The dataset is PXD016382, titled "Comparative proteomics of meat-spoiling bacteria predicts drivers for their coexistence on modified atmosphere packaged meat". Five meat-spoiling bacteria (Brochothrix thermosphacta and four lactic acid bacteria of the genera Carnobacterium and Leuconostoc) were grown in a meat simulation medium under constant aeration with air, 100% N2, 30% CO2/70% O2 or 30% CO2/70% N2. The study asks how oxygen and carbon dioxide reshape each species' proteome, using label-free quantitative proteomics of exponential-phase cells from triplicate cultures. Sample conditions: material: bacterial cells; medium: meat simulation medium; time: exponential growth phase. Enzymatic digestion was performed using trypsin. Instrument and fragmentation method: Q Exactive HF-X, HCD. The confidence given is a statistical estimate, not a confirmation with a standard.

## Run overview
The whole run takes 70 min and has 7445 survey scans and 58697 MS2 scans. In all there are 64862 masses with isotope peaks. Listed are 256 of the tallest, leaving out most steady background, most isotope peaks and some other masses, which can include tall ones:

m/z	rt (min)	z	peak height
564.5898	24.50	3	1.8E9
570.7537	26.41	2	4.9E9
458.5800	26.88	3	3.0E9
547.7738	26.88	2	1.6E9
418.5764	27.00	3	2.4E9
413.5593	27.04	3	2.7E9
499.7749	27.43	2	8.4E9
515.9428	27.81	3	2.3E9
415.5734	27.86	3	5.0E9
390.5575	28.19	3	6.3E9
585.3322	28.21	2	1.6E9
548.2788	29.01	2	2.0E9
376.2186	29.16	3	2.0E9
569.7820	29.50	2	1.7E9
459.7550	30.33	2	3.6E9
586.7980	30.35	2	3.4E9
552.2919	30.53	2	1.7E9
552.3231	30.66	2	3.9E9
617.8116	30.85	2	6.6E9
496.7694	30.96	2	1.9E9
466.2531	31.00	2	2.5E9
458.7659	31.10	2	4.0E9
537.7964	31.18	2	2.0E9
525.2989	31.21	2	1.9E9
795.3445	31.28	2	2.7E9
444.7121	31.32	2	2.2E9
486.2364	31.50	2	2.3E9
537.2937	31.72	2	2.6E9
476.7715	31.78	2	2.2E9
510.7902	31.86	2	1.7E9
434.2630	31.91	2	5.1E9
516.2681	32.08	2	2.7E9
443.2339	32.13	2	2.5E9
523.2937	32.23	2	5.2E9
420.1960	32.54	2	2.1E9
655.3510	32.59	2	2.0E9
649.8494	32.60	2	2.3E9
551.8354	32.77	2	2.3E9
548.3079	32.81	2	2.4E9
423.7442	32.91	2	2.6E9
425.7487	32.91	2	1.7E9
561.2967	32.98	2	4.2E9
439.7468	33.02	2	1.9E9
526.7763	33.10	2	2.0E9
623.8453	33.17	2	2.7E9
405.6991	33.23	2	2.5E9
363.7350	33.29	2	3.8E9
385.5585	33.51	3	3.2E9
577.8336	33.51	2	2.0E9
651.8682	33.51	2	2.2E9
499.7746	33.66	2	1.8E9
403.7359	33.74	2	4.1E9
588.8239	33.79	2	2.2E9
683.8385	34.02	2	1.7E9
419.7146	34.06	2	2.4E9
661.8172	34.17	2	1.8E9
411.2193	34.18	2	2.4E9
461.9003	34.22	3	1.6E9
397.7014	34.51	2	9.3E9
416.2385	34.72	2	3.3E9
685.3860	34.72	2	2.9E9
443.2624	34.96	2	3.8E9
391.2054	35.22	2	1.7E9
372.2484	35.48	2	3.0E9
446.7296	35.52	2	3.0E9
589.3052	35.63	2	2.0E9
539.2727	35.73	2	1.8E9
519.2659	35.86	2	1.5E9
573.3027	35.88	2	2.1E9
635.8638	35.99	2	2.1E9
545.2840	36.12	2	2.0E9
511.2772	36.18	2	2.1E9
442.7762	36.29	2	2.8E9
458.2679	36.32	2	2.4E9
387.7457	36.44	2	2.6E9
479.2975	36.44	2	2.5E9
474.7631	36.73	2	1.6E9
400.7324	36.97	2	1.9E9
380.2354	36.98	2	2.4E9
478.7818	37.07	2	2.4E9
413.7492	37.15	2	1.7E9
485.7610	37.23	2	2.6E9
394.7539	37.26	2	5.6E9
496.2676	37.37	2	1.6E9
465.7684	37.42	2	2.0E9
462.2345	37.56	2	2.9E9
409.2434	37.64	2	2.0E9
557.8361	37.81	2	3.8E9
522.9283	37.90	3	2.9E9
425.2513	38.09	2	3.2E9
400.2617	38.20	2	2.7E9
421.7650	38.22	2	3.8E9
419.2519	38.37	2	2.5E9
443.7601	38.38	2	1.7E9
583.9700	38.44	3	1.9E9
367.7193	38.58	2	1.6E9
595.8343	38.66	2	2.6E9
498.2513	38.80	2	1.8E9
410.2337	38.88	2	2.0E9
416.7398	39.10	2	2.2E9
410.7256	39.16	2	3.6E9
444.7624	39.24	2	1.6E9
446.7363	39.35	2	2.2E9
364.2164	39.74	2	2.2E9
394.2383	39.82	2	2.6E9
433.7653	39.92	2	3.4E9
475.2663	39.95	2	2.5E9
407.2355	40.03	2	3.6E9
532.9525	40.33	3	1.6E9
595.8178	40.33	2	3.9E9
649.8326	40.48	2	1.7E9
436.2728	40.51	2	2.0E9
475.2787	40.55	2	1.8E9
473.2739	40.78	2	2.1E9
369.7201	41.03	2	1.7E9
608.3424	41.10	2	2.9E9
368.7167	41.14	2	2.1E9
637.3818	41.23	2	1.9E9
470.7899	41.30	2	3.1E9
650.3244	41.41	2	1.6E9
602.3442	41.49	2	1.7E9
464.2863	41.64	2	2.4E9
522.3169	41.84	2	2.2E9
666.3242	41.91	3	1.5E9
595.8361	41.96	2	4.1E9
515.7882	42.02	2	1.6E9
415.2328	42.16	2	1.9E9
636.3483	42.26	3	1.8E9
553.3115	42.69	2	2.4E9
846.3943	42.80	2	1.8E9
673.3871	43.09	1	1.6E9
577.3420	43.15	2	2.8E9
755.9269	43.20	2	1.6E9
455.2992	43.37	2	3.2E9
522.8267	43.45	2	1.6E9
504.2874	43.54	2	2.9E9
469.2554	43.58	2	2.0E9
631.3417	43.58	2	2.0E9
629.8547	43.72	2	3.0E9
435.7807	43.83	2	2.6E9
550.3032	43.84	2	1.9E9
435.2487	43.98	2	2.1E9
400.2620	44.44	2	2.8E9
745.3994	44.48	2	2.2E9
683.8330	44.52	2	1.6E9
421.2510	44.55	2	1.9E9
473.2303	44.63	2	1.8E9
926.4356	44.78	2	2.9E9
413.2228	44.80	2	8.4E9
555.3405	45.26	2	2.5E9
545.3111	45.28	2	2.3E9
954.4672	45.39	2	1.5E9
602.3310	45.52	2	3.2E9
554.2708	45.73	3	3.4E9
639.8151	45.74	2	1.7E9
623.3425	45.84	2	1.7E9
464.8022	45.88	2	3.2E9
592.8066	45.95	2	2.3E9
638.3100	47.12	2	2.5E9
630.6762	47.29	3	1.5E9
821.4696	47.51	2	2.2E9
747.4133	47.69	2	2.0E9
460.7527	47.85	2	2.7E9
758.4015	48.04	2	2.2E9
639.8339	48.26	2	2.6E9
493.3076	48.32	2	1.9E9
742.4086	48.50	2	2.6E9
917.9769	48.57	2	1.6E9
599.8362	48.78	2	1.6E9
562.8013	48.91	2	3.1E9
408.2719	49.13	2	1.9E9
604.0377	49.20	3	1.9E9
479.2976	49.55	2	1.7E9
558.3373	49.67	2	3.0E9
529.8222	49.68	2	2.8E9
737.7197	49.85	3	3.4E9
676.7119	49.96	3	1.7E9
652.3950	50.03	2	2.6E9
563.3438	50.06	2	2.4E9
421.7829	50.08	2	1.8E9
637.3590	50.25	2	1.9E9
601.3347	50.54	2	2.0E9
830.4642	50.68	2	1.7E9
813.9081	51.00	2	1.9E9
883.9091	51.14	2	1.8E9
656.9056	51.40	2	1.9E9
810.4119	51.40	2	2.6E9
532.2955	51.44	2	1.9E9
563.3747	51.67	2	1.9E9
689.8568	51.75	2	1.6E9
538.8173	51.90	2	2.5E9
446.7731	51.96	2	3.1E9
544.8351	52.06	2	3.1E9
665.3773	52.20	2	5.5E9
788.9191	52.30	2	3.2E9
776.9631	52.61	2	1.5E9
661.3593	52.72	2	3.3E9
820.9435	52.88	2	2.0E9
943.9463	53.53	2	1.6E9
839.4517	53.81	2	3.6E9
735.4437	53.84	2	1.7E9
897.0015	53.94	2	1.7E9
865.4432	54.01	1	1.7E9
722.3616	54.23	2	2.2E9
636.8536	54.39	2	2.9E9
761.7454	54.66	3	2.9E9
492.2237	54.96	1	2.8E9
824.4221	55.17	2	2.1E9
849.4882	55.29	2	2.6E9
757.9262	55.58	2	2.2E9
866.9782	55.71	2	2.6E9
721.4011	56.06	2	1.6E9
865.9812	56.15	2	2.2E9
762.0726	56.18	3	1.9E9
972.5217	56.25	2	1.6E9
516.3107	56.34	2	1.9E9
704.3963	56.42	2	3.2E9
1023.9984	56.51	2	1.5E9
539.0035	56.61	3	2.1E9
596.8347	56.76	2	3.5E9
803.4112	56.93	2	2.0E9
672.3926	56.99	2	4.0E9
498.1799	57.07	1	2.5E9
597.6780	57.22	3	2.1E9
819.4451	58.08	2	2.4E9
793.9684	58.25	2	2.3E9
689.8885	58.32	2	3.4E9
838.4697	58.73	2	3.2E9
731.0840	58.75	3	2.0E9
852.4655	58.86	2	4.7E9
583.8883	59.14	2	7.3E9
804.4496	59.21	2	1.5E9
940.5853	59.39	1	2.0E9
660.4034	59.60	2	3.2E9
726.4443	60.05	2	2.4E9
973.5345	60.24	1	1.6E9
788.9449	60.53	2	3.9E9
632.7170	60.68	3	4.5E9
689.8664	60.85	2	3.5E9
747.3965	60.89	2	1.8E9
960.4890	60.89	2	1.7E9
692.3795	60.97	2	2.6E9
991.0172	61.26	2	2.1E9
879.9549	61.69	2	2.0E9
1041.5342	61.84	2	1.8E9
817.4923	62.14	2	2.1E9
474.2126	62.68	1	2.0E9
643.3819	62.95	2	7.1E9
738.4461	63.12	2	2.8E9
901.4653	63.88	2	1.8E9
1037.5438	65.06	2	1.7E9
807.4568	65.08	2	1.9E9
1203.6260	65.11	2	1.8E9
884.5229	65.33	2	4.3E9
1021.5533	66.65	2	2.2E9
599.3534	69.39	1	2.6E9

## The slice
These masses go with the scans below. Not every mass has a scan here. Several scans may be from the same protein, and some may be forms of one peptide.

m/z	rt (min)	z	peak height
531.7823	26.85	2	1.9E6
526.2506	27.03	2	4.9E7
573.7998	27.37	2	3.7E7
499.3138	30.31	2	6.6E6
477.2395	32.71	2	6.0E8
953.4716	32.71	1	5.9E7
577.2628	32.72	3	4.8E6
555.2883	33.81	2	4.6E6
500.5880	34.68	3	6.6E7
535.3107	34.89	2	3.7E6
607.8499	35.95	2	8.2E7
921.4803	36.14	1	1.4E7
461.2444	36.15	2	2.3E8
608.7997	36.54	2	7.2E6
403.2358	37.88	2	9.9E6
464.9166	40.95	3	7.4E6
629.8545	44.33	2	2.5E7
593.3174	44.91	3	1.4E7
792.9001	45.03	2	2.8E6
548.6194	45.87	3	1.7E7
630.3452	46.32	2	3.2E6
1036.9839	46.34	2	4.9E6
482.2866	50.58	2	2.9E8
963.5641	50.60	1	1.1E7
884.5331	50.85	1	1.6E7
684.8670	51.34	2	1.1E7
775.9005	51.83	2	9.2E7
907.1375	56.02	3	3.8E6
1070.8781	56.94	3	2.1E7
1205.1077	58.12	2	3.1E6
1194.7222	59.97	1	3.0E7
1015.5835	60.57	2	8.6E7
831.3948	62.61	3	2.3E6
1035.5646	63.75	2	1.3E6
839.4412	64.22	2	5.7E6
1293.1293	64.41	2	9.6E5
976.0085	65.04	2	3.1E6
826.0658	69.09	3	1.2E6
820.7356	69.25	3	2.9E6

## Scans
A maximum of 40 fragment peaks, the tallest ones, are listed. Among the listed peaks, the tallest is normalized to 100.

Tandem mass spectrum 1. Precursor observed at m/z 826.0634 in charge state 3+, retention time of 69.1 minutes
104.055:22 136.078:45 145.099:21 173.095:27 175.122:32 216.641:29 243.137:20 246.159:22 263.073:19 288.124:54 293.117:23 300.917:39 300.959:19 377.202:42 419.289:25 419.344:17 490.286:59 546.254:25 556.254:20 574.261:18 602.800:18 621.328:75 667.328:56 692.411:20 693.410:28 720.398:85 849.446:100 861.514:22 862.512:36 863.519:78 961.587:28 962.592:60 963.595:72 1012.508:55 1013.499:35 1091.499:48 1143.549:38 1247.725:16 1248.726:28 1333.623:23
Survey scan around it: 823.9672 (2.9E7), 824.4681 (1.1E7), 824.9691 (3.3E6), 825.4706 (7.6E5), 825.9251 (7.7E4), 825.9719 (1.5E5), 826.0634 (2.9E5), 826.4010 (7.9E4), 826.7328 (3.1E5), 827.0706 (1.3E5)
Peak assignments: {"104.055": "imm(M)", "136.078": "imm(Y)", "175.122": "y1", "243.137": "internal-EL", "246.159": "y2", "263.073": "b2", "293.117": "internal-YE", "377.202": "y3", "490.286": "y4", "546.254": "b9^2", "602.800": "b10^2", "621.328": "y5", "667.328": "b11^2", "720.398": "y6", "849.446": "y7", "1012.508": "y8", "1091.499": "b9", "1143.549": "y9", "1333.623": "b11"}
Proposed peptide: DM(+15.99)ELDKETLLEMYEVMLMAR
Match probability: 0.99

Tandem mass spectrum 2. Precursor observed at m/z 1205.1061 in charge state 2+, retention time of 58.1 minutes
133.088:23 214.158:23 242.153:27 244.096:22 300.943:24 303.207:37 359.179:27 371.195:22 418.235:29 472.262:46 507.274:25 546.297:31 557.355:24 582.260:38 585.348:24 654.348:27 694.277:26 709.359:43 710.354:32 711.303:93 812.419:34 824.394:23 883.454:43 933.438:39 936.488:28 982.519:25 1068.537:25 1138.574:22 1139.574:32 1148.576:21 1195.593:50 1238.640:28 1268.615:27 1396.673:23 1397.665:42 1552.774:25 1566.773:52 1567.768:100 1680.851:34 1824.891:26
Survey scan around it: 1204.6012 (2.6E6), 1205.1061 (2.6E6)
Peak assignments: {"359.179": "internal-PFN", "472.262": "b4", "507.274": "y4", "557.355": "a5", "585.348": "b5", "654.348": "y5", "812.419": "y7", "883.454": "y8", "982.519": "y9", "1139.574": "y22-H2O^2", "1148.576": "y22^2", "1238.640": "y12", "1552.774": "y15", "1824.891": "y18"}
Proposed peptide: IPFNISGQGQEGAQVASAFAFNR
Match probability: 0.90

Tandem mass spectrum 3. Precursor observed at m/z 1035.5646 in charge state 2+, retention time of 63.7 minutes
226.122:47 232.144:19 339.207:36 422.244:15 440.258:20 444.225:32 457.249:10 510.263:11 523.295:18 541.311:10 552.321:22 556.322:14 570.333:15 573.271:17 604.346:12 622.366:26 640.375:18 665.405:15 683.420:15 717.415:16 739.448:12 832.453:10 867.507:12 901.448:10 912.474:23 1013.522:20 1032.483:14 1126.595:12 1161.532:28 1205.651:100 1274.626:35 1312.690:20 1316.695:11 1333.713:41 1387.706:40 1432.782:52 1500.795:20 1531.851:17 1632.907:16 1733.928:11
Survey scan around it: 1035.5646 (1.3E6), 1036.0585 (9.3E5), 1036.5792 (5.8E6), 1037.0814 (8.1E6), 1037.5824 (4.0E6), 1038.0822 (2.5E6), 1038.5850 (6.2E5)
Peak assignments: {"232.144": "y2", "444.225": "y4", "457.249": "b6", "552.321": "b7-H2O", "570.333": "b7", "573.271": "y5", "665.405": "b8-H2O", "683.420": "b8", "901.448": "y8", "1032.483": "y9", "1161.532": "y10", "1274.626": "y11", "1387.706": "y12", "1500.795": "y13"}
Proposed peptide: AIGGTGLIIIEMTNIEPDGR
Match probability: 0.99

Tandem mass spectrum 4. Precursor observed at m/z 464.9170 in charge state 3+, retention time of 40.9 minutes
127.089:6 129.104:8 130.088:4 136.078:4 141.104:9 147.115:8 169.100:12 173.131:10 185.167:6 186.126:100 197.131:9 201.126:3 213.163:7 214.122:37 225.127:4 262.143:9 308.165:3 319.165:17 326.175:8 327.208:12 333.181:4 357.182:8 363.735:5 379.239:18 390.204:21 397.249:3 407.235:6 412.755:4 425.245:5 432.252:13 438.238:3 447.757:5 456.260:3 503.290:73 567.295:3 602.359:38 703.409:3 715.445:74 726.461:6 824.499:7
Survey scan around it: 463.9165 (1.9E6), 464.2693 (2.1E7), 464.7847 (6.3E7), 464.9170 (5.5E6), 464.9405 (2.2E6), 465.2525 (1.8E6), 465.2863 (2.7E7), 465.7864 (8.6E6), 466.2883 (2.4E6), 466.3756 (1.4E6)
Peak assignments: {"225.127": "b2-H2O", "438.238": "y8^2"}
Proposed peptide: ELQFAADKLSDR
Match probability: 0.60

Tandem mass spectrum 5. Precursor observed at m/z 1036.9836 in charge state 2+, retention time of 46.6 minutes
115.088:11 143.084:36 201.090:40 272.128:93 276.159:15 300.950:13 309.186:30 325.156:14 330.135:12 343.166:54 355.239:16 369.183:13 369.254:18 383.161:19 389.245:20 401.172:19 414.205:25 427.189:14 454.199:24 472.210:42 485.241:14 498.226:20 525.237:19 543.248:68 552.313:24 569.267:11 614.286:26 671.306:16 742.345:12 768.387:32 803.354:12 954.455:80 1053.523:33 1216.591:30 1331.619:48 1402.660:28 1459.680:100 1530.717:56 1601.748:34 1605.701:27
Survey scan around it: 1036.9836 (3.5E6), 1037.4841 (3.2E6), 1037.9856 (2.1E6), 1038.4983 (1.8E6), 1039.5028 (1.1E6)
Peak assignments: {"115.088": "a2", "143.084": "b2", "201.090": "internal-AE", "272.128": "b3", "276.159": "y2", "325.156": "b4-H2O", "330.135": "internal-EAE", "343.166": "b4", "389.245": "y3", "401.172": "internal-AEAE", "454.199": "b5-H2O", "472.210": "b5", "525.237": "b6-H2O", "543.248": "b6", "552.313": "y4", "614.286": "b7", "671.306": "b8", "742.345": "b9", "768.387": "y6", "954.455": "y8", "1053.523": "y9", "1216.591": "y10", "1331.619": "y11", "1402.660": "y12", "1459.680": "y13", "1530.717": "y14", "1601.748": "y15"}
Proposed peptide: AAEAEAAGADYVGESEYLEK
Match probability: 0.99

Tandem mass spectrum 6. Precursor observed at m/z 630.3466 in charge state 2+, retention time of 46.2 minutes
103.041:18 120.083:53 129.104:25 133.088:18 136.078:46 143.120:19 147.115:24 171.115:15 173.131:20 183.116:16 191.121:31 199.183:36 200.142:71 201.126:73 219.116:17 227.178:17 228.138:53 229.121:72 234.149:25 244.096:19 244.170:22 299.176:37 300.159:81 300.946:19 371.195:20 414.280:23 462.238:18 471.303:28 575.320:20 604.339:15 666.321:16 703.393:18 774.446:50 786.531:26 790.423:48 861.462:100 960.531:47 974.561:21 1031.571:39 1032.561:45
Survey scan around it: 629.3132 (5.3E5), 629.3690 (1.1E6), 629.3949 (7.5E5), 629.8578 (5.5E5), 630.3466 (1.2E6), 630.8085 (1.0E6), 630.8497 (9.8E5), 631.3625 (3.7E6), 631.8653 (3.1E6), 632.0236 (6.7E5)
Peak assignments: {"129.104": "y1-H2O", "147.115": "y1", "201.126": "a2", "229.121": "b2", "300.159": "b3", "414.280": "y4", "471.303": "y5", "703.393": "y7", "790.423": "y8", "861.462": "y9", "960.531": "y10", "1031.571": "y11"}
Proposed peptide: N(+0.98)LAVASTMGPGLK
Match probability: 0.90

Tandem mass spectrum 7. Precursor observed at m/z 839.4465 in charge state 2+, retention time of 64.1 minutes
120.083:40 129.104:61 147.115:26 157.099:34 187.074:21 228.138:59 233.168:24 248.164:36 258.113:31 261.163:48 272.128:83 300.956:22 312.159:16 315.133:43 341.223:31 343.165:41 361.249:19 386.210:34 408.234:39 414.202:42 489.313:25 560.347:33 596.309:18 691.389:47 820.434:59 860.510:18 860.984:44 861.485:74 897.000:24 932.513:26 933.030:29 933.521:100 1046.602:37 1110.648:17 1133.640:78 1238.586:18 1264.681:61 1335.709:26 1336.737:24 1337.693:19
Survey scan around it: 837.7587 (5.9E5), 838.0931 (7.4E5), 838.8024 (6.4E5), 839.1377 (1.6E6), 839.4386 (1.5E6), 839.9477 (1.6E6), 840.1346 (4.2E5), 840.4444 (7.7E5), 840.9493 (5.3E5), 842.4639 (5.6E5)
Peak assignments: {"129.104": "a2", "147.115": "y1", "157.099": "b2", "187.074": "internal-DA", "248.164": "y2", "258.113": "internal-DAA", "272.128": "b3", "343.165": "b4", "361.249": "y3", "386.210": "a5", "414.202": "b5", "489.313": "y4", "560.347": "y5", "691.389": "y6", "820.434": "y7", "933.521": "y8", "1046.602": "y9", "1133.640": "y10", "1264.681": "y11", "1335.709": "y12"}
Proposed peptide: GVDAAMSLLEMAQLTK
Match probability: 0.99

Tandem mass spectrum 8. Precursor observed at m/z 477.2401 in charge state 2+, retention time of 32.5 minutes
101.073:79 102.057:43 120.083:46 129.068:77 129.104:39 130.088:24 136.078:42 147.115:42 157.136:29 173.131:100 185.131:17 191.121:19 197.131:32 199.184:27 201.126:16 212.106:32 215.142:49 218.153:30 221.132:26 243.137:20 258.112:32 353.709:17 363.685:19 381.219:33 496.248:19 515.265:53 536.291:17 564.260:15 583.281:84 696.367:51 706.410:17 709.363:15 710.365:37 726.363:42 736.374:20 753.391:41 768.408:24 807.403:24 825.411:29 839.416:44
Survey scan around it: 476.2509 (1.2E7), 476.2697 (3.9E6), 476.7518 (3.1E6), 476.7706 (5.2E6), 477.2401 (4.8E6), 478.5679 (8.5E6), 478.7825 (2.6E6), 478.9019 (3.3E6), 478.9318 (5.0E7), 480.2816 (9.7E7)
Peak assignments: {"101.073": "a2", "102.057": "imm(E)", "129.068": "b2", "129.104": "y1-H2O", "130.088": "y1-NH3", "136.078": "imm(Y)", "147.115": "y1", "201.126": "y2-NH3", "215.142": "internal-EL-CO", "218.153": "y2", "243.137": "internal-EL", "258.112": "b3", "381.219": "y3", "496.248": "y4", "583.281": "y5", "696.367": "y6", "807.403": "y7-H2O", "825.411": "y7"}
Proposed peptide: GAELSDYAK
Match probability: 0.99

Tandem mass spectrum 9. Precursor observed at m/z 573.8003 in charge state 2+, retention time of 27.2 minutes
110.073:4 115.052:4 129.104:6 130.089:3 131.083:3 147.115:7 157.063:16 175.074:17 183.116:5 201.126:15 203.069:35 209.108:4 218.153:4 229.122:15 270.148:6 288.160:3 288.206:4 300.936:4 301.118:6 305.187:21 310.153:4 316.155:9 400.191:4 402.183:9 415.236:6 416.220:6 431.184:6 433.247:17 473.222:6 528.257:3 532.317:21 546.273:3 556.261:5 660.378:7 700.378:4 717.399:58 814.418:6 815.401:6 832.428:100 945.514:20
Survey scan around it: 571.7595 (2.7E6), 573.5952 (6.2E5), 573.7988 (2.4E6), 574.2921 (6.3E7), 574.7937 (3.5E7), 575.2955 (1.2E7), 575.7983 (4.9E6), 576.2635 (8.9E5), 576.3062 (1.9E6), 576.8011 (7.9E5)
Peak assignments: {"129.104": "y1-H2O", "130.089": "y1-NH3", "147.115": "y1", "175.074": "a2", "201.126": "y2-NH3", "203.069": "b2", "218.153": "y2", "229.122": "internal-DI", "288.160": "a3", "305.187": "y3", "316.155": "b3", "400.191": "internal-DING", "415.236": "y4-H2O", "433.247": "y4", "532.317": "y5", "660.378": "y6", "700.378": "y7-NH3", "717.399": "y7", "814.418": "y8-NH3"}
Proposed peptide: SDINGQVQSAK
Match probability: 0.99

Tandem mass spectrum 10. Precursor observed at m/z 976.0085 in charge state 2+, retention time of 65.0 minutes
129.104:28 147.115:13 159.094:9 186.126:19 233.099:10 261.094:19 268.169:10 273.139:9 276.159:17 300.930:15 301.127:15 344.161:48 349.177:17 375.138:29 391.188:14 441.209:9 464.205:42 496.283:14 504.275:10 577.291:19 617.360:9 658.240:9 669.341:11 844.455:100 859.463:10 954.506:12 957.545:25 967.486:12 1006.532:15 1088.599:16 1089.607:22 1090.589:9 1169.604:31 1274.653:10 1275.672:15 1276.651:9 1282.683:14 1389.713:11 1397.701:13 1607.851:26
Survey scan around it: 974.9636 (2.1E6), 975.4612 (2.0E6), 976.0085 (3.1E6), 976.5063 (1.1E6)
Peak assignments: {"129.104": "y1-H2O", "147.115": "y1", "276.159": "y2", "344.161": "b3", "391.188": "y3", "441.209": "b4", "504.275": "y4", "617.360": "y5", "859.463": "y7", "967.486": "precursor-NH3^2", "1006.532": "y8", "1169.604": "y9", "1282.683": "y10", "1397.701": "y11", "1607.851": "y13"}
Proposed peptide: (+43.01)-GKDPLDIYFNQLLDEK
Match probability: 0.85

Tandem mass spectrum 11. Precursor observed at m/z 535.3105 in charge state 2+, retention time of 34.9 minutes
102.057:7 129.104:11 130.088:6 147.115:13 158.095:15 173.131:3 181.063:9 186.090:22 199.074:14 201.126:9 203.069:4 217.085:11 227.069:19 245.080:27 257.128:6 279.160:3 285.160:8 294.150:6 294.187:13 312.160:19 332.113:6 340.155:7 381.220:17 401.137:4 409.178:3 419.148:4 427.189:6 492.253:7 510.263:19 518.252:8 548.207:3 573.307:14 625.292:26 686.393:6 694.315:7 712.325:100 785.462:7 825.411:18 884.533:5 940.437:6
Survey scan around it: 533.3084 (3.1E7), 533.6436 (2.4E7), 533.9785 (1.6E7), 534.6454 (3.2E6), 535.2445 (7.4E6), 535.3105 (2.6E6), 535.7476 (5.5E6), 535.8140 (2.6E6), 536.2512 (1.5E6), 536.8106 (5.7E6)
Peak assignments: {"129.104": "y1-H2O", "130.088": "y1-NH3", "147.115": "y1", "158.095": "a2", "186.090": "b2", "285.160": "b3", "573.307": "y6", "686.393": "y7", "785.462": "y8", "884.533": "y9"}
Proposed peptide: (+57.02)-GAVVLPNGTGK
Match probability: 0.70

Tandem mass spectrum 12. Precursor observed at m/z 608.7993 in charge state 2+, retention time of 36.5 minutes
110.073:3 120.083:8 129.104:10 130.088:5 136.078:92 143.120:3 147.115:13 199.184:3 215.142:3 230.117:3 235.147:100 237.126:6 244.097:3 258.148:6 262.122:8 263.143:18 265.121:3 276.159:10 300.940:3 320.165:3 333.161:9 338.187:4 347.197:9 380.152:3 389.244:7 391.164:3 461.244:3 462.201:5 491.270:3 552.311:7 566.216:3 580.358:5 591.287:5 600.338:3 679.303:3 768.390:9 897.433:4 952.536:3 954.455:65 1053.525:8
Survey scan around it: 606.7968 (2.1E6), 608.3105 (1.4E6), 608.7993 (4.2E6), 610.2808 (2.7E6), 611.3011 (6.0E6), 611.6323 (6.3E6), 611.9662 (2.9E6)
Compared with scan 5, the neutral mass is about 856.37 Da lighter. The peaks in common include scan 5's y2, y3, y4, y6, y8 and y9.
Peak assignments: {"129.104": "y1-H2O", "130.088": "y1-NH3", "136.078": "imm(Y)", "147.115": "y1", "235.147": "a2", "258.148": "y2-H2O", "263.143": "b2", "276.159": "y2", "320.165": "b3", "380.152": "internal-SEY", "389.244": "y3", "552.311": "y4", "768.390": "y6", "897.433": "y7", "954.455": "y8", "1053.525": "y9"}
Proposed peptide: YVGESEYLEK
Match probability: 0.99

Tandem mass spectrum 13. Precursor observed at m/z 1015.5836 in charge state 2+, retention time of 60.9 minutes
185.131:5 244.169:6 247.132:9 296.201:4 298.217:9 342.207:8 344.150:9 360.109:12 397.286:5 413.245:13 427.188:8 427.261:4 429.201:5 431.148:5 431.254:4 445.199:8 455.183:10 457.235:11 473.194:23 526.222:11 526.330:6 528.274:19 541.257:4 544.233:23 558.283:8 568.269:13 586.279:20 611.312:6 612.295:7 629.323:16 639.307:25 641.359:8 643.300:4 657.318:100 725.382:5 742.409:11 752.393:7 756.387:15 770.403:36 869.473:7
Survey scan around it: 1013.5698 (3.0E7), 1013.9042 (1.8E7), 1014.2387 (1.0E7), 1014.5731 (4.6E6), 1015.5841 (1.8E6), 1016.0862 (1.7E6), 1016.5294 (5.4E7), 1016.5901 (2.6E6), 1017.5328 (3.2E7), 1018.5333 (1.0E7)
Peak assignments: {"244.169": "y2", "413.245": "y4-NH3", "526.330": "y5-NH3"}
Proposed peptide: LPVVFVIENNQYAISVPK
Match probability: 0.60

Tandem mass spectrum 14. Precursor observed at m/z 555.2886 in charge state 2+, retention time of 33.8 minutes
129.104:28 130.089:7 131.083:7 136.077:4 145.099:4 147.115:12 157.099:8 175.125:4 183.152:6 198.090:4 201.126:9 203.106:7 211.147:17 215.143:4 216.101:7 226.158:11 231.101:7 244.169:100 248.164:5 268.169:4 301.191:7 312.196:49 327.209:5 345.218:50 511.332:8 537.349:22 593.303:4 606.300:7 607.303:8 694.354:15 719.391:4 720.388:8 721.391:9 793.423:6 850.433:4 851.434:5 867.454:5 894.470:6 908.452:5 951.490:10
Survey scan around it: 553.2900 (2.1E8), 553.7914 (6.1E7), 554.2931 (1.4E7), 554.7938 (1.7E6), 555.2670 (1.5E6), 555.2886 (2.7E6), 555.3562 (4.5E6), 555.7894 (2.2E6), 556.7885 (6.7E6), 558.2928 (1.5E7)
Peak assignments: {"129.104": "y1-H2O", "130.089": "y1-NH3", "131.083": "a1", "147.115": "y1", "198.090": "b2-H2O", "216.101": "b2", "248.164": "y2", "593.303": "y5", "694.354": "y6", "793.423": "y7", "894.470": "y8", "951.490": "y9"}
Proposed peptide: (+57.02)-TGTVTMDVTK
Match probability: 0.85

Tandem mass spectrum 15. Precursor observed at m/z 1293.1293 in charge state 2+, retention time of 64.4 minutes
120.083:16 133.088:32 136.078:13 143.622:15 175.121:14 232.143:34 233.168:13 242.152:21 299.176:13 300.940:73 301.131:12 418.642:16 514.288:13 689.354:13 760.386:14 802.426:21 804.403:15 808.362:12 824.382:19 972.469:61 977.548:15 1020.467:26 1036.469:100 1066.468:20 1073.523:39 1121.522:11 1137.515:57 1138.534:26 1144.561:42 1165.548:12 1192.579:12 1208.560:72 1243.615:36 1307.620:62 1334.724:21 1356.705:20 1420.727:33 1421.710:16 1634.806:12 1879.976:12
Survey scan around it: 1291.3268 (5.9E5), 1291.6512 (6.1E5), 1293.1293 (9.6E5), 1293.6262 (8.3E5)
Peak assignments: {"120.083": "imm(F)", "175.121": "y1", "232.143": "y2", "242.152": "b2", "299.176": "b3", "301.131": "internal-GGW", "689.354": "b6", "760.386": "y14^2", "824.382": "y7", "972.469": "y9-CH4SO", "1036.469": "y9", "1066.468": "b9", "1073.523": "y10-CH4SO", "1137.515": "y10", "1144.561": "y11-CH4SO", "1165.548": "b10", "1208.560": "y11", "1307.620": "y12", "1356.705": "y13-CH4SO", "1420.727": "y13", "1634.806": "y15"}
Proposed peptide: IQGGWFDFDVIVATPDM(+15.99)M(+15.99)GQIGR
Match probability: 0.99

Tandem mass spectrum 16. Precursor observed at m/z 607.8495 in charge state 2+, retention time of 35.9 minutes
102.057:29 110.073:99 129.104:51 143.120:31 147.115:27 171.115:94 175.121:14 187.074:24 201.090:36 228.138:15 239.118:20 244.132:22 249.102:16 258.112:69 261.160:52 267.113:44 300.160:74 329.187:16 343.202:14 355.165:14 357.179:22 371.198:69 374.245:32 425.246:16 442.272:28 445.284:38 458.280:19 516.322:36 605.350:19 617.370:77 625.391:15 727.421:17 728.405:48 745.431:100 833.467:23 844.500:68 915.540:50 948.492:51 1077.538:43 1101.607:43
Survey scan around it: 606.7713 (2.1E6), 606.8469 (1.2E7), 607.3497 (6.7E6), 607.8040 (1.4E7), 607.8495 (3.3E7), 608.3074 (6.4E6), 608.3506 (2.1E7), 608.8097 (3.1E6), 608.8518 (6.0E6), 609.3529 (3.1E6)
Peak assignments: {"102.057": "imm(E)", "129.104": "y1-H2O", "143.120": "a2", "147.115": "y1", "171.115": "b2", "187.074": "internal-GE", "201.090": "internal-EA", "228.138": "internal-VQ", "244.132": "y2-NH3", "258.112": "internal-GEA", "261.160": "y2", "300.160": "b3", "329.187": "internal-VQT", "343.202": "a4", "357.179": "internal-GEAV", "371.198": "b4", "374.245": "y3", "445.284": "y4", "516.322": "y5", "617.370": "y6", "727.421": "y7-H2O", "728.405": "y7-NH3", "745.431": "y7", "844.500": "y8", "915.540": "y9", "1101.607": "y11"}
Proposed peptide: LGEAVQTAALNK
Match probability: 0.99
Probable second peptide in the scan: HEDEVFPVSR, 2+, precursor 607.80. Ions: y1 175.121, b2 267.113, y4 458.280, y5 605.350, y7 833.467, y8 948.492, y9 1077.538

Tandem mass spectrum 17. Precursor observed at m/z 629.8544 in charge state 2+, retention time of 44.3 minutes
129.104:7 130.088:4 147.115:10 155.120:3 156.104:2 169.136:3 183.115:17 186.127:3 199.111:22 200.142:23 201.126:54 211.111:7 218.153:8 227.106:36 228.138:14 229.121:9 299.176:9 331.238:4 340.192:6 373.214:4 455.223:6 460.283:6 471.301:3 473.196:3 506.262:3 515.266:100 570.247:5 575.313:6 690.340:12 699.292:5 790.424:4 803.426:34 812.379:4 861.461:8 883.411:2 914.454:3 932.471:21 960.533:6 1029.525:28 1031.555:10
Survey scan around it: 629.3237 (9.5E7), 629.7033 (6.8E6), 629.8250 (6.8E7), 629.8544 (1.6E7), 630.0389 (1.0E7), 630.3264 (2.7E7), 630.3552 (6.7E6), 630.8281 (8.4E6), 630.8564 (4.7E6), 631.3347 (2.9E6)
Against scan 6, this peptide measures about 0.98 Da lighter. Recurring here: that scan's y1, y5, y8, y9 and y10. Shifted by that mass: that scan's b2 to 228.138, b3 to 299.176.
Peak assignments: {"129.104": "y1-H2O", "130.088": "y1-NH3", "147.115": "y1", "200.142": "a2", "211.111": "b2-NH3", "228.138": "b2", "299.176": "b3", "471.301": "y5", "790.424": "y8", "861.461": "y9", "960.533": "y10"}
Proposed peptide: NLAVASTMGPGLK
Match probability: 0.99
Probable second peptide in the scan: EVPELDDELAK, 2+, precursor 629.32. Ions: y2 218.153, b2 229.121, y3 331.238, b4 455.223, y4 460.283, y5 575.313, y6 690.340, y7 803.426, y8 932.471, y9 1029.525

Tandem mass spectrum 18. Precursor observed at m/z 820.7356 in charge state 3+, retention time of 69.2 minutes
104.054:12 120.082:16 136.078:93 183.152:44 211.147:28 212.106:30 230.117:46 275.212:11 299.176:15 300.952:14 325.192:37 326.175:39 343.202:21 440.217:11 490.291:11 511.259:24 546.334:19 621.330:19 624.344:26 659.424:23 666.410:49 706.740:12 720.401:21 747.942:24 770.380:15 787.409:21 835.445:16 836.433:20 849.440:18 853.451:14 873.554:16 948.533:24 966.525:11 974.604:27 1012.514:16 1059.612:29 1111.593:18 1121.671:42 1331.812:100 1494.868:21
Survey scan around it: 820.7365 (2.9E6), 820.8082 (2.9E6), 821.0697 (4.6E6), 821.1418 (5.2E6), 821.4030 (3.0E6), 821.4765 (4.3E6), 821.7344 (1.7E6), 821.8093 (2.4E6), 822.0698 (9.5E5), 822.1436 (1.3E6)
Compared with scan 1, the neutral mass is about 15.98 Da lighter. Shared peaks include that scan's y5, y6, y7 and y8.
Peak assignments: {"104.054": "imm(M)", "136.078": "imm(Y)", "621.330": "y5", "720.401": "y6", "849.440": "y7", "1012.514": "y8"}
Proposed peptide: DMELDKETLLEMYEVMLMAR
Match probability: 0.60

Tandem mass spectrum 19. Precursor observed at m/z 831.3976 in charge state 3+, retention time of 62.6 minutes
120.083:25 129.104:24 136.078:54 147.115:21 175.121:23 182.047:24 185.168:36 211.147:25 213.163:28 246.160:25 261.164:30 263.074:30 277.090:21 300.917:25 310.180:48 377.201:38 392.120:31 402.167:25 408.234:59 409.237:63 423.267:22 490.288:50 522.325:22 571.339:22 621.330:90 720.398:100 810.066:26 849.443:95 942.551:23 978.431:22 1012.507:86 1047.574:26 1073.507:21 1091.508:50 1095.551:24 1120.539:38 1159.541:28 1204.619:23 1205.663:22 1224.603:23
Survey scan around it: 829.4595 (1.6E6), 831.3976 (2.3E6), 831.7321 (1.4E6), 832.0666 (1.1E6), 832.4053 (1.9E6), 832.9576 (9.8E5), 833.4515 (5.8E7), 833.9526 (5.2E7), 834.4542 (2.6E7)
Relative to scan 1, the neutral mass is about 16.00 Da heavier. The peaks in common include that scan's y1, y2, y3, y4, y5, y6, y7 and y8. Moved by the same mass: scan 1's y9 to 1159.541.
Peak assignments: {"136.078": "imm(Y)", "175.121": "y1", "246.160": "y2", "263.074": "b2", "277.090": "internal-M(+15.99)E", "377.201": "y3", "392.120": "b3", "490.288": "y4", "621.330": "y5", "720.398": "y6", "810.066": "precursor-CH4SO^3", "849.443": "y7", "978.431": "b8", "1012.507": "y8", "1073.507": "b9-H2O", "1091.508": "b9", "1095.551": "y9-CH4SO", "1159.541": "y9"}
Proposed peptide: DM(+15.99)ELDKETLLEM(+15.99)YEVMLMAR
Match probability: 0.99

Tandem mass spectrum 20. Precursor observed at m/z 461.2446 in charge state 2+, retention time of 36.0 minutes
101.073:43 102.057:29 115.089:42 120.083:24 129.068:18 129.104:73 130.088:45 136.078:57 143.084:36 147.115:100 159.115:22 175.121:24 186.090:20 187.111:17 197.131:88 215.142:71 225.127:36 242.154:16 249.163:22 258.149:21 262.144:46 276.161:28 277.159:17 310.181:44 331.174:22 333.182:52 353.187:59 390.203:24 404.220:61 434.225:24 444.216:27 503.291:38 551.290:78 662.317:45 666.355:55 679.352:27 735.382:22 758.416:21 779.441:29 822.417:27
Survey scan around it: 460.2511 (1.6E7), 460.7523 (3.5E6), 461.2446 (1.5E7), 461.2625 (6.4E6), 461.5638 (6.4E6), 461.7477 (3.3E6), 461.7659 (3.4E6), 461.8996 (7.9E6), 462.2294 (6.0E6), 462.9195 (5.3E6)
Peak assignments: {"101.073": "imm(Q)", "102.057": "a1", "115.089": "internal-AA-CO", "120.083": "imm(F)", "129.104": "y1-H2O", "130.088": "y1-NH3", "143.084": "internal-AA", "147.115": "y1", "215.142": "a2", "225.127": "b2-H2O", "242.154": "internal-LQ", "262.144": "y2", "331.174": "y6-H2O^2", "333.182": "y3", "353.187": "b3-H2O", "404.220": "y4", "551.290": "y5", "679.352": "y6"}
Proposed peptide: ELQFAADK
Match probability: 0.99

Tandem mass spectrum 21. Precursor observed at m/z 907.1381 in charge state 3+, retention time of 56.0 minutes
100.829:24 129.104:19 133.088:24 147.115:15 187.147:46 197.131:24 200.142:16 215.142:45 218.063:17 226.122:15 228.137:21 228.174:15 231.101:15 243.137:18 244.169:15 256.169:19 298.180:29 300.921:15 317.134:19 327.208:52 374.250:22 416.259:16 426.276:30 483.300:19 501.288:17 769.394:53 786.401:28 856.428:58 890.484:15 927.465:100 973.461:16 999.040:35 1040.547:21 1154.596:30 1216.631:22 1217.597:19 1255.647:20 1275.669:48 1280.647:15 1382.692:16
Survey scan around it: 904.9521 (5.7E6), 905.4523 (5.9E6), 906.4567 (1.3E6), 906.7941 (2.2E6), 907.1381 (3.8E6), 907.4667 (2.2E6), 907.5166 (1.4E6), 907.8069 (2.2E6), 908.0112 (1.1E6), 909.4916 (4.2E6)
Peak assignments: {"129.104": "y1-H2O", "147.115": "y1", "187.147": "a2", "197.131": "b2-H2O", "200.142": "internal-NI-CO", "215.142": "b2", "228.137": "internal-NI", "231.101": "internal-TE", "243.137": "internal-LE", "298.180": "b3-H2O", "769.394": "y7", "856.428": "y8", "927.465": "y9", "1040.547": "y10", "1154.596": "y11", "1255.647": "y12"}
Proposed peptide: ITTESTM(+15.99)NTILELTNIASPTGHTEK via the M+1 peak
Match probability: 0.90

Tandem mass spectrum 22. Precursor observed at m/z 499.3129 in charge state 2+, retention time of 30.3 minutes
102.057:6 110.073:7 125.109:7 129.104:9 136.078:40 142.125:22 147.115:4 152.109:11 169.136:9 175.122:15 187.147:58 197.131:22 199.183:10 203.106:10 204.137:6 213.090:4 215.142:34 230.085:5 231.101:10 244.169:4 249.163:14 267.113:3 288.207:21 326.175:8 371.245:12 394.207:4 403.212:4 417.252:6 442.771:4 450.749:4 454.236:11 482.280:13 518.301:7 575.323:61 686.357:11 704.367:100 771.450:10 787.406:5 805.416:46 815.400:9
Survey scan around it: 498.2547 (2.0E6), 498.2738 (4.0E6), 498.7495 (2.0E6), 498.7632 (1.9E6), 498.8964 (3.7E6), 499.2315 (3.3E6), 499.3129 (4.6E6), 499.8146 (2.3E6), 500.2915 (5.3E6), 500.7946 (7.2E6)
Peak assignments: {"147.115": "y1", "199.183": "a2", "244.169": "y2", "417.252": "b8-H2O^2", "442.771": "y8^2", "771.450": "y7"}
Proposed peptide: LLDKVNAPK
Match probability: 0.90

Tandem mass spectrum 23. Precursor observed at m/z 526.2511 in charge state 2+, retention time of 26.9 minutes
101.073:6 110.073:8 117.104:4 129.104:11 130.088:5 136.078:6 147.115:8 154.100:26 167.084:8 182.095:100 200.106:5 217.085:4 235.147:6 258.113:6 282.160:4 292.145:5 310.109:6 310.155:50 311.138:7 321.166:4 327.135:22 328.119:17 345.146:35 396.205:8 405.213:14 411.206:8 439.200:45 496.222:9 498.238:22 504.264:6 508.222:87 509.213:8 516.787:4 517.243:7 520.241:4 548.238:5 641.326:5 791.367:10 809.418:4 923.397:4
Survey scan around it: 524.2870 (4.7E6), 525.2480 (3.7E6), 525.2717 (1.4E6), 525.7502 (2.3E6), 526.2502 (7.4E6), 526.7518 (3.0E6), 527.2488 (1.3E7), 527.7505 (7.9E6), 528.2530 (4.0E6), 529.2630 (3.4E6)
Peak assignments: {"101.073": "imm(Q)", "110.073": "imm(H)", "129.104": "y1-H2O", "130.088": "y1-NH3", "136.078": "imm(Y)", "147.115": "y1", "321.166": "y5^2", "405.213": "y7^2", "504.264": "y4", "517.243": "precursor-H2O^2", "520.241": "a5", "548.238": "b5", "641.326": "y5", "809.418": "y7"}
Proposed peptide: (-17.03)-QMPAHYGHK
Match probability: 0.90

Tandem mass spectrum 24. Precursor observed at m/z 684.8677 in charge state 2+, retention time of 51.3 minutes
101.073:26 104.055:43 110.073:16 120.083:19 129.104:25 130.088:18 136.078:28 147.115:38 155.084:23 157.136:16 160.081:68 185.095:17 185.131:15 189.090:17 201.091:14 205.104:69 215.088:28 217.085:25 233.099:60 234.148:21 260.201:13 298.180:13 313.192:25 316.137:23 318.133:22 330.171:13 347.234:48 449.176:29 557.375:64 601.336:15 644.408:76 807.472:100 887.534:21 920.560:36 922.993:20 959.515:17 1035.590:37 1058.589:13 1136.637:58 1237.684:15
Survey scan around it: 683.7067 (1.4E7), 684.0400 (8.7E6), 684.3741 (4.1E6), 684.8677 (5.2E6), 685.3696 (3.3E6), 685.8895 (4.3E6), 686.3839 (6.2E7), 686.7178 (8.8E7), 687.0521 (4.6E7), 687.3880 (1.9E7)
Peak assignments: {"104.055": "imm(M)", "129.104": "y1-H2O", "130.088": "y1-NH3", "136.078": "imm(Y)", "147.115": "y1", "185.095": "internal-SP", "189.090": "internal-TD-CO", "205.104": "a2", "215.088": "b2-H2O", "217.085": "internal-TD", "233.099": "b2", "260.201": "y2", "298.180": "internal-SPI", "316.137": "b3-H2O", "318.133": "internal-TTD", "330.171": "internal-TDL", "347.234": "y3", "449.176": "b4", "557.375": "y5", "644.408": "y6", "807.472": "y7", "920.560": "y8", "1035.590": "y9", "1136.637": "y10", "1237.684": "y11"}
Proposed peptide: MTTDLYSPISIK
Match probability: 0.99

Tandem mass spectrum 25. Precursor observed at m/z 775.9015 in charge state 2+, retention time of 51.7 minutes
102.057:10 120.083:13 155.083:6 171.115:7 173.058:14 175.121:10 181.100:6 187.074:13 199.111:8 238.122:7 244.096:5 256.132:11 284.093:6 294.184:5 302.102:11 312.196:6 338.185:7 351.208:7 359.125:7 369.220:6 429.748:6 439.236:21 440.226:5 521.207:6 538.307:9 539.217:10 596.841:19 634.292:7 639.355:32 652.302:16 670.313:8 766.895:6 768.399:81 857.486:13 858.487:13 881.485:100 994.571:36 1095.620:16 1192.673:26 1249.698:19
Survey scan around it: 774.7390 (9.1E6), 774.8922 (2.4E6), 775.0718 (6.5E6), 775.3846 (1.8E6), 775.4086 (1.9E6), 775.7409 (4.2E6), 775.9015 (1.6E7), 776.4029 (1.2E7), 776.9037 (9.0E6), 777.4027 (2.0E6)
Peak assignments: {"102.057": "imm(E)", "155.083": "internal-GP", "171.115": "internal-PT-CO", "173.058": "b2", "175.121": "y1", "181.100": "internal-PT-H2O", "187.074": "internal-GE", "199.111": "internal-PT", "238.122": "internal-GPT-H2O", "244.096": "internal-GEG", "256.132": "internal-GPT", "284.093": "b3-H2O", "294.184": "internal-PTL-H2O", "302.102": "b3", "312.196": "internal-PTL", "338.185": "y2", "359.125": "b4", "369.220": "internal-GPTL", "439.236": "y3", "538.307": "y4", "539.217": "b6-H2O", "596.841": "y10^2", "639.355": "y5", "652.302": "b7-H2O", "670.313": "b7", "766.895": "precursor-H2O^2", "768.399": "y6", "881.485": "y7", "994.571": "y8", "1095.620": "y9", "1192.673": "y10", "1249.698": "y11"}
Proposed peptide: DGEGPTLIETVTYR
Match probability: 0.99

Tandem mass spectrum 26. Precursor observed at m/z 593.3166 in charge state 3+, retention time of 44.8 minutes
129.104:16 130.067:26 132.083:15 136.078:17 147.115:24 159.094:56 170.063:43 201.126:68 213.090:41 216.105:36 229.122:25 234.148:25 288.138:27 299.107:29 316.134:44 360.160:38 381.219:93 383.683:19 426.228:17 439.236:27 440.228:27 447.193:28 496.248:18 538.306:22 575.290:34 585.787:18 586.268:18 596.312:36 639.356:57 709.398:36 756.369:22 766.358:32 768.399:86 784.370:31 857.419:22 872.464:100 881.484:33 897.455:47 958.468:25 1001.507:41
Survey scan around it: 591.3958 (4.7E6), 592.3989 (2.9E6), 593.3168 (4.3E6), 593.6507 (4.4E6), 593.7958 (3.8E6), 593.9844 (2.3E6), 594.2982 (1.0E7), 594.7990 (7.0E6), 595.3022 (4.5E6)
Against scan 25, this peptide measures about 227.14 Da heavier. Recurring here: scan 25's y3, y4, y5, y6 and y7. Shifted by that mass: scan 25's b4 to 586.268 (b6 here), b7 to 897.455 (b9 here).
Peak assignments: {"136.078": "imm(Y)", "383.683": "b8-H2O^2", "439.236": "y3", "440.228": "b9-H2O^2", "538.306": "y4", "586.268": "b6", "639.356": "y5", "766.358": "b8-H2O", "768.399": "y6", "784.370": "b8", "881.484": "y7", "897.455": "b9"}
Proposed peptide: ARDGEGPTLIETVTYR
Match probability: 0.90
Probable second peptide in the scan: WEYLSQYAK, 2+, precursor 594.30. Ions: y1 147.115, b2 316.134, y3 381.219, y5 596.312, y6 709.398, y7 872.464, y8 1001.507

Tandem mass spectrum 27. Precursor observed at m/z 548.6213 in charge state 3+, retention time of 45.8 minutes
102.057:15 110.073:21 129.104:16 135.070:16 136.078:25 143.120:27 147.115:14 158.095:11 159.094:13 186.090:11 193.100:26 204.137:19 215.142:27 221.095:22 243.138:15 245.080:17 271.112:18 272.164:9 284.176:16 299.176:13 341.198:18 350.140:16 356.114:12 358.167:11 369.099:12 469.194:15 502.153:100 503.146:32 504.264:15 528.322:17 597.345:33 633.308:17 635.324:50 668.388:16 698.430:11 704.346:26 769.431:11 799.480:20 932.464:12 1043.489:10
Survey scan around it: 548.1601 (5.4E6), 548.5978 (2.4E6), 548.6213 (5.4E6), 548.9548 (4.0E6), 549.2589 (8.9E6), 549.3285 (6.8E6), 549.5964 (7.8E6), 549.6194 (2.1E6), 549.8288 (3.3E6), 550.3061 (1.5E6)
Peak assignments: {"102.057": "imm(E)", "110.073": "imm(H)", "129.104": "y1-H2O", "136.078": "imm(Y)", "147.115": "y1", "159.094": "imm(W)", "284.176": "y2", "299.176": "y5^2", "597.345": "y5", "668.388": "y6", "769.431": "y7"}
Proposed peptide: NPYWSLNTAAELHK
Match probability: 0.90

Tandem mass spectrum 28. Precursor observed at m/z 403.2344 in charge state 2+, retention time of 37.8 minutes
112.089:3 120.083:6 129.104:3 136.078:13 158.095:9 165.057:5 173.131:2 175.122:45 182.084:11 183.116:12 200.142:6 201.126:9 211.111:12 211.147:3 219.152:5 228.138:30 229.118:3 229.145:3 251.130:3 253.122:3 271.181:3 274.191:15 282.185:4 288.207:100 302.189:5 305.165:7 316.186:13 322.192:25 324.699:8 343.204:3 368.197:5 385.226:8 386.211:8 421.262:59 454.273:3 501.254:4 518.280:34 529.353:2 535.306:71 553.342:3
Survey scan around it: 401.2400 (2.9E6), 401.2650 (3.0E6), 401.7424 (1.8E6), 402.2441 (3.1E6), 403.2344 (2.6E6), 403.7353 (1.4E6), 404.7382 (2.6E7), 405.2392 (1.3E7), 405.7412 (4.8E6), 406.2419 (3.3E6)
Peak assignments: {"136.078": "imm(Y)", "182.084": "y1", "253.122": "y2", "454.273": "b4", "553.342": "b5"}
Proposed peptide: KDPIVAY
Match probability: 0.25

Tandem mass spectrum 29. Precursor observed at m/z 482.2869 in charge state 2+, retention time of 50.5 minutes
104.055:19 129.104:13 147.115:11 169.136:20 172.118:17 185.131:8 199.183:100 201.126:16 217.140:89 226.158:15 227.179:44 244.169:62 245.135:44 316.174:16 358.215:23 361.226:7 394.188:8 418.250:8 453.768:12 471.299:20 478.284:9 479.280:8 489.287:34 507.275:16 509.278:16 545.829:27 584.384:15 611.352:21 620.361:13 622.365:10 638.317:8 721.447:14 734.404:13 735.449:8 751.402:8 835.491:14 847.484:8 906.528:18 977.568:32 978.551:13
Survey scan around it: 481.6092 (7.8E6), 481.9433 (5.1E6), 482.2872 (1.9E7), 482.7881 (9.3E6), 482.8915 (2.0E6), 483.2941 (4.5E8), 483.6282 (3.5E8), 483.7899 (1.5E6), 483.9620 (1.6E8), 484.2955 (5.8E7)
Peak assignments: {"147.115": "y1", "201.126": "a2", "509.278": "y5", "622.365": "y6", "735.449": "y7"}
Proposed peptide: EVLLSAFGK
Match probability: 0.90

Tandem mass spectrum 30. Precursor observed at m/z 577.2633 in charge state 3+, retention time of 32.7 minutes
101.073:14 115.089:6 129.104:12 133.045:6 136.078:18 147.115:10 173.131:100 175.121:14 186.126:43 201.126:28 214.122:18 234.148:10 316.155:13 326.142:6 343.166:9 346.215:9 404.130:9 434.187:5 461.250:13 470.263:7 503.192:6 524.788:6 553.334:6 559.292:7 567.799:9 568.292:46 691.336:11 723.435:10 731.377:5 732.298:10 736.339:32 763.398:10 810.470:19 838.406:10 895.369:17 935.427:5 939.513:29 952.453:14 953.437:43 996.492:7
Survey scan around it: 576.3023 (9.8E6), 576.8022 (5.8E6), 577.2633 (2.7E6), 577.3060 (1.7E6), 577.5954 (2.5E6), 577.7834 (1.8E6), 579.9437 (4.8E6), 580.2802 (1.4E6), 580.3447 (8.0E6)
Peak assignments: {"101.073": "a2", "129.104": "y1-H2O", "133.045": "imm(C(cam))", "136.078": "imm(Y)", "147.115": "y1", "234.148": "y2", "732.298": "b7", "736.339": "y6", "895.369": "b8"}
Proposed peptide: GATSHYDYVC(+57.02)NEVSK
Match probability: 0.90

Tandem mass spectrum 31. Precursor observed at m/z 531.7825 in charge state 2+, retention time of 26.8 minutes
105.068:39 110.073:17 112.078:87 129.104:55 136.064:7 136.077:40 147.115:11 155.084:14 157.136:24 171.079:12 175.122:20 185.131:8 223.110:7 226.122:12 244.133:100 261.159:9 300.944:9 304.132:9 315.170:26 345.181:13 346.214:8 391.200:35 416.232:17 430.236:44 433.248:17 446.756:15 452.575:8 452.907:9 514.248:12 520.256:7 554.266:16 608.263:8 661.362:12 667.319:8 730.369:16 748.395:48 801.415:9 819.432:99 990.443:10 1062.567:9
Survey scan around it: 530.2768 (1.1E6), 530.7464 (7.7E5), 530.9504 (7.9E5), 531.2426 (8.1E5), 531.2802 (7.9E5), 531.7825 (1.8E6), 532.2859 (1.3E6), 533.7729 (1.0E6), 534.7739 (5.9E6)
Peak assignments: {"129.104": "y1-H2O", "147.115": "y1", "226.122": "b2-H2O", "244.133": "b2", "315.170": "b3", "346.214": "y4", "433.248": "y5", "661.362": "y7", "748.395": "y8", "801.415": "y9-H2O", "819.432": "y9"}
Proposed peptide: SK(+27.99)ASEVSGAAK
Match probability: 0.45
Competing matches: S(+27.99)KASEVSGAAK, 0.35; (+27.99)-SKASEVSGAAK, 0.10
These differ only in where the modification sits.

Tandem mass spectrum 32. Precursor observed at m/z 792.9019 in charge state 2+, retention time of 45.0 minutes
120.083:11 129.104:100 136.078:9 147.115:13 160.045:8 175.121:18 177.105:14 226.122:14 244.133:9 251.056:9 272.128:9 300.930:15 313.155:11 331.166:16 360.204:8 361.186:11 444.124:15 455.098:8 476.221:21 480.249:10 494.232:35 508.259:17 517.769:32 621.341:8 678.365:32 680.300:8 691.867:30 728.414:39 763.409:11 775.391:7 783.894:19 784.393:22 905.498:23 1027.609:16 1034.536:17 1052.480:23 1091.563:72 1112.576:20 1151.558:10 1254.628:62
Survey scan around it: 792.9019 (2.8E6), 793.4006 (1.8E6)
Peak assignments: {"120.083": "imm(F)", "136.078": "imm(Y)", "175.121": "y1", "244.133": "internal-DK", "313.155": "b3-H2O", "331.166": "b3", "361.186": "y3", "476.221": "b4-H2O", "494.232": "b4", "508.259": "y4", "517.769": "y9^2", "621.341": "y5", "678.365": "y6", "680.300": "b6", "691.867": "y12^2", "783.894": "precursor-H2O^2", "784.393": "precursor-H2O^2 13C", "905.498": "y8", "1034.536": "y9", "1091.563": "y10", "1254.628": "y11"}
Proposed peptide: SDKYGENLGLFGER
Match probability: 0.99

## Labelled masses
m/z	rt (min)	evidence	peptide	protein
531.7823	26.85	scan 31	SK(+27.99)ASEVSGAAK (site uncertain)	General stress protein (A0A1D2JXD2)
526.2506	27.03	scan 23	(-17.03)-QMPAHYGHK	bkdAA
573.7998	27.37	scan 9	SDINGQVQSAK	General stress protein (A0A1D2JXD2)
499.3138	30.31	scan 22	LLDKVNAPK	noc
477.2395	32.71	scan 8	GAELSDYAK	General stress protein (A0A1D2JXD2)
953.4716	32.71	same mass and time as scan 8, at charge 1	GAELSDYAK	General stress protein (A0A1D2JXD2)
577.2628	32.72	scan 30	GATSHYDYVC(+57.02)NEVSK	ribH
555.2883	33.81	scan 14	(+57.02)-TGTVTMDVTK	rplA
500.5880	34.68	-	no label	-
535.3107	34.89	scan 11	(+57.02)-GAVVLPNGTGK (uncertain)	rplA, if the peptide is right
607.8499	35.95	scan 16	LGEAVQTAALNK	noc
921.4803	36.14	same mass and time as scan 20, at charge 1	ELQFAADK	bkdAA
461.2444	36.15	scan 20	ELQFAADK	bkdAA
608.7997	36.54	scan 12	YVGESEYLEK	rplA
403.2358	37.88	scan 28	KDPIVAY (only a guess)	bkdAA, if the peptide is right
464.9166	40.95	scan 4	ELQFAADKLSDR (uncertain)	bkdAA, if the peptide is right
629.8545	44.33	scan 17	NLAVASTMGPGLK	rplA
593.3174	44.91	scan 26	ARDGEGPTLIETVTYR	bkdAA
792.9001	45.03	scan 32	SDKYGENLGLFGER	yqjM
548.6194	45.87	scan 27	NPYWSLNTAAELHK	yqjM
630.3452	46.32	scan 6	N(+0.98)LAVASTMGPGLK	rplA
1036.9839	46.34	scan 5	AAEAEAAGADYVGESEYLEK	rplA
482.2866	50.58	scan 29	EVLLSAFGK	bkdAA
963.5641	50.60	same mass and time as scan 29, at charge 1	EVLLSAFGK	bkdAA
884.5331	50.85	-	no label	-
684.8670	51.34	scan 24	MTTDLYSPISIK	yqjM
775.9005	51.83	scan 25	DGEGPTLIETVTYR	bkdAA
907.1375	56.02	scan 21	ITTESTM(+15.99)NTILELTNIASPTGHTEK via the M+1 peak	Peptidase M42 (A0A1D2L5S7)
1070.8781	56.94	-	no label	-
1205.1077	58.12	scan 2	IPFNISGQGQEGAQVASAFAFNR	bkdAA
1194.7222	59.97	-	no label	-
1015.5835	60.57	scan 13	LPVVFVIENNQYAISVPK (uncertain)	bkdAA, if the peptide is right
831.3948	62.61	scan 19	DM(+15.99)ELDKETLLEM(+15.99)YEVMLMAR	bkdAA
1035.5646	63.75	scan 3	AIGGTGLIIIEMTNIEPDGR	yqjM
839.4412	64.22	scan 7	GVDAAMSLLEMAQLTK	ribH
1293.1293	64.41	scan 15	IQGGWFDFDVIVATPDM(+15.99)M(+15.99)GQIGR	rplA
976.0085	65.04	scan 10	(+43.01)-GKDPLDIYFNQLLDEK	bkdAA
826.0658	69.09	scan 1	DM(+15.99)ELDKETLLEMYEVMLMAR	bkdAA
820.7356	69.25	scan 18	DMELDKETLLEMYEVMLMAR (uncertain)	bkdAA, if the peptide is right

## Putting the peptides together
- Scans 1, 2, 10, 19, 20, 23, 25, 26 and 29: 8 peptides of 2-oxoisovalerate dehydrogenase subunit alpha (bkdAA, A0A2X0QP21). These scans cover residues 15-34, 49-71, 95-103, 113-121, 199-206, 240-255 and 279-294 of its 343 residues. Scans 4, 13, 18 and 28 may belong here too.
- Scans 3, 24, 27 and 32: 4 peptides of NADH:flavin oxidoreductase/NADH oxidase (yqjM, A0A1D2KKF0). These scans cover residues 1-12, 49-68, 183-196 and 316-329 of its 346 residues.
- Scans 5, 6, 12, 14, 15 and 17: 5 peptides of Large ribosomal subunit protein uL1 (rplA, A0A1D2KCY2). These scans cover residues 84-126, 142-151 and 211-223 of its 230 residues. Scan 11 may belong here too.
- Scans 7 and 30: 2 peptides of 6,7-dimethyl-8-ribityllumazine synthase (ribH, A0A1D2LNM6). These scans cover residues 84-98 and 136-151 of its 154 residues.
- Scans 8, 9 and 31: 3 peptides of General stress protein (CNY62_10235, A0A1D2JXD2). These scans cover residues 40-50, 64-72 and 91-101 of its 196 residues.
- Scans 16 and 22: 2 peptides of DNA-binding protein Spo0J-like (noc, A0A1D2JYU8). These scans cover residues 170-181 and 223-231 of its 282 residues.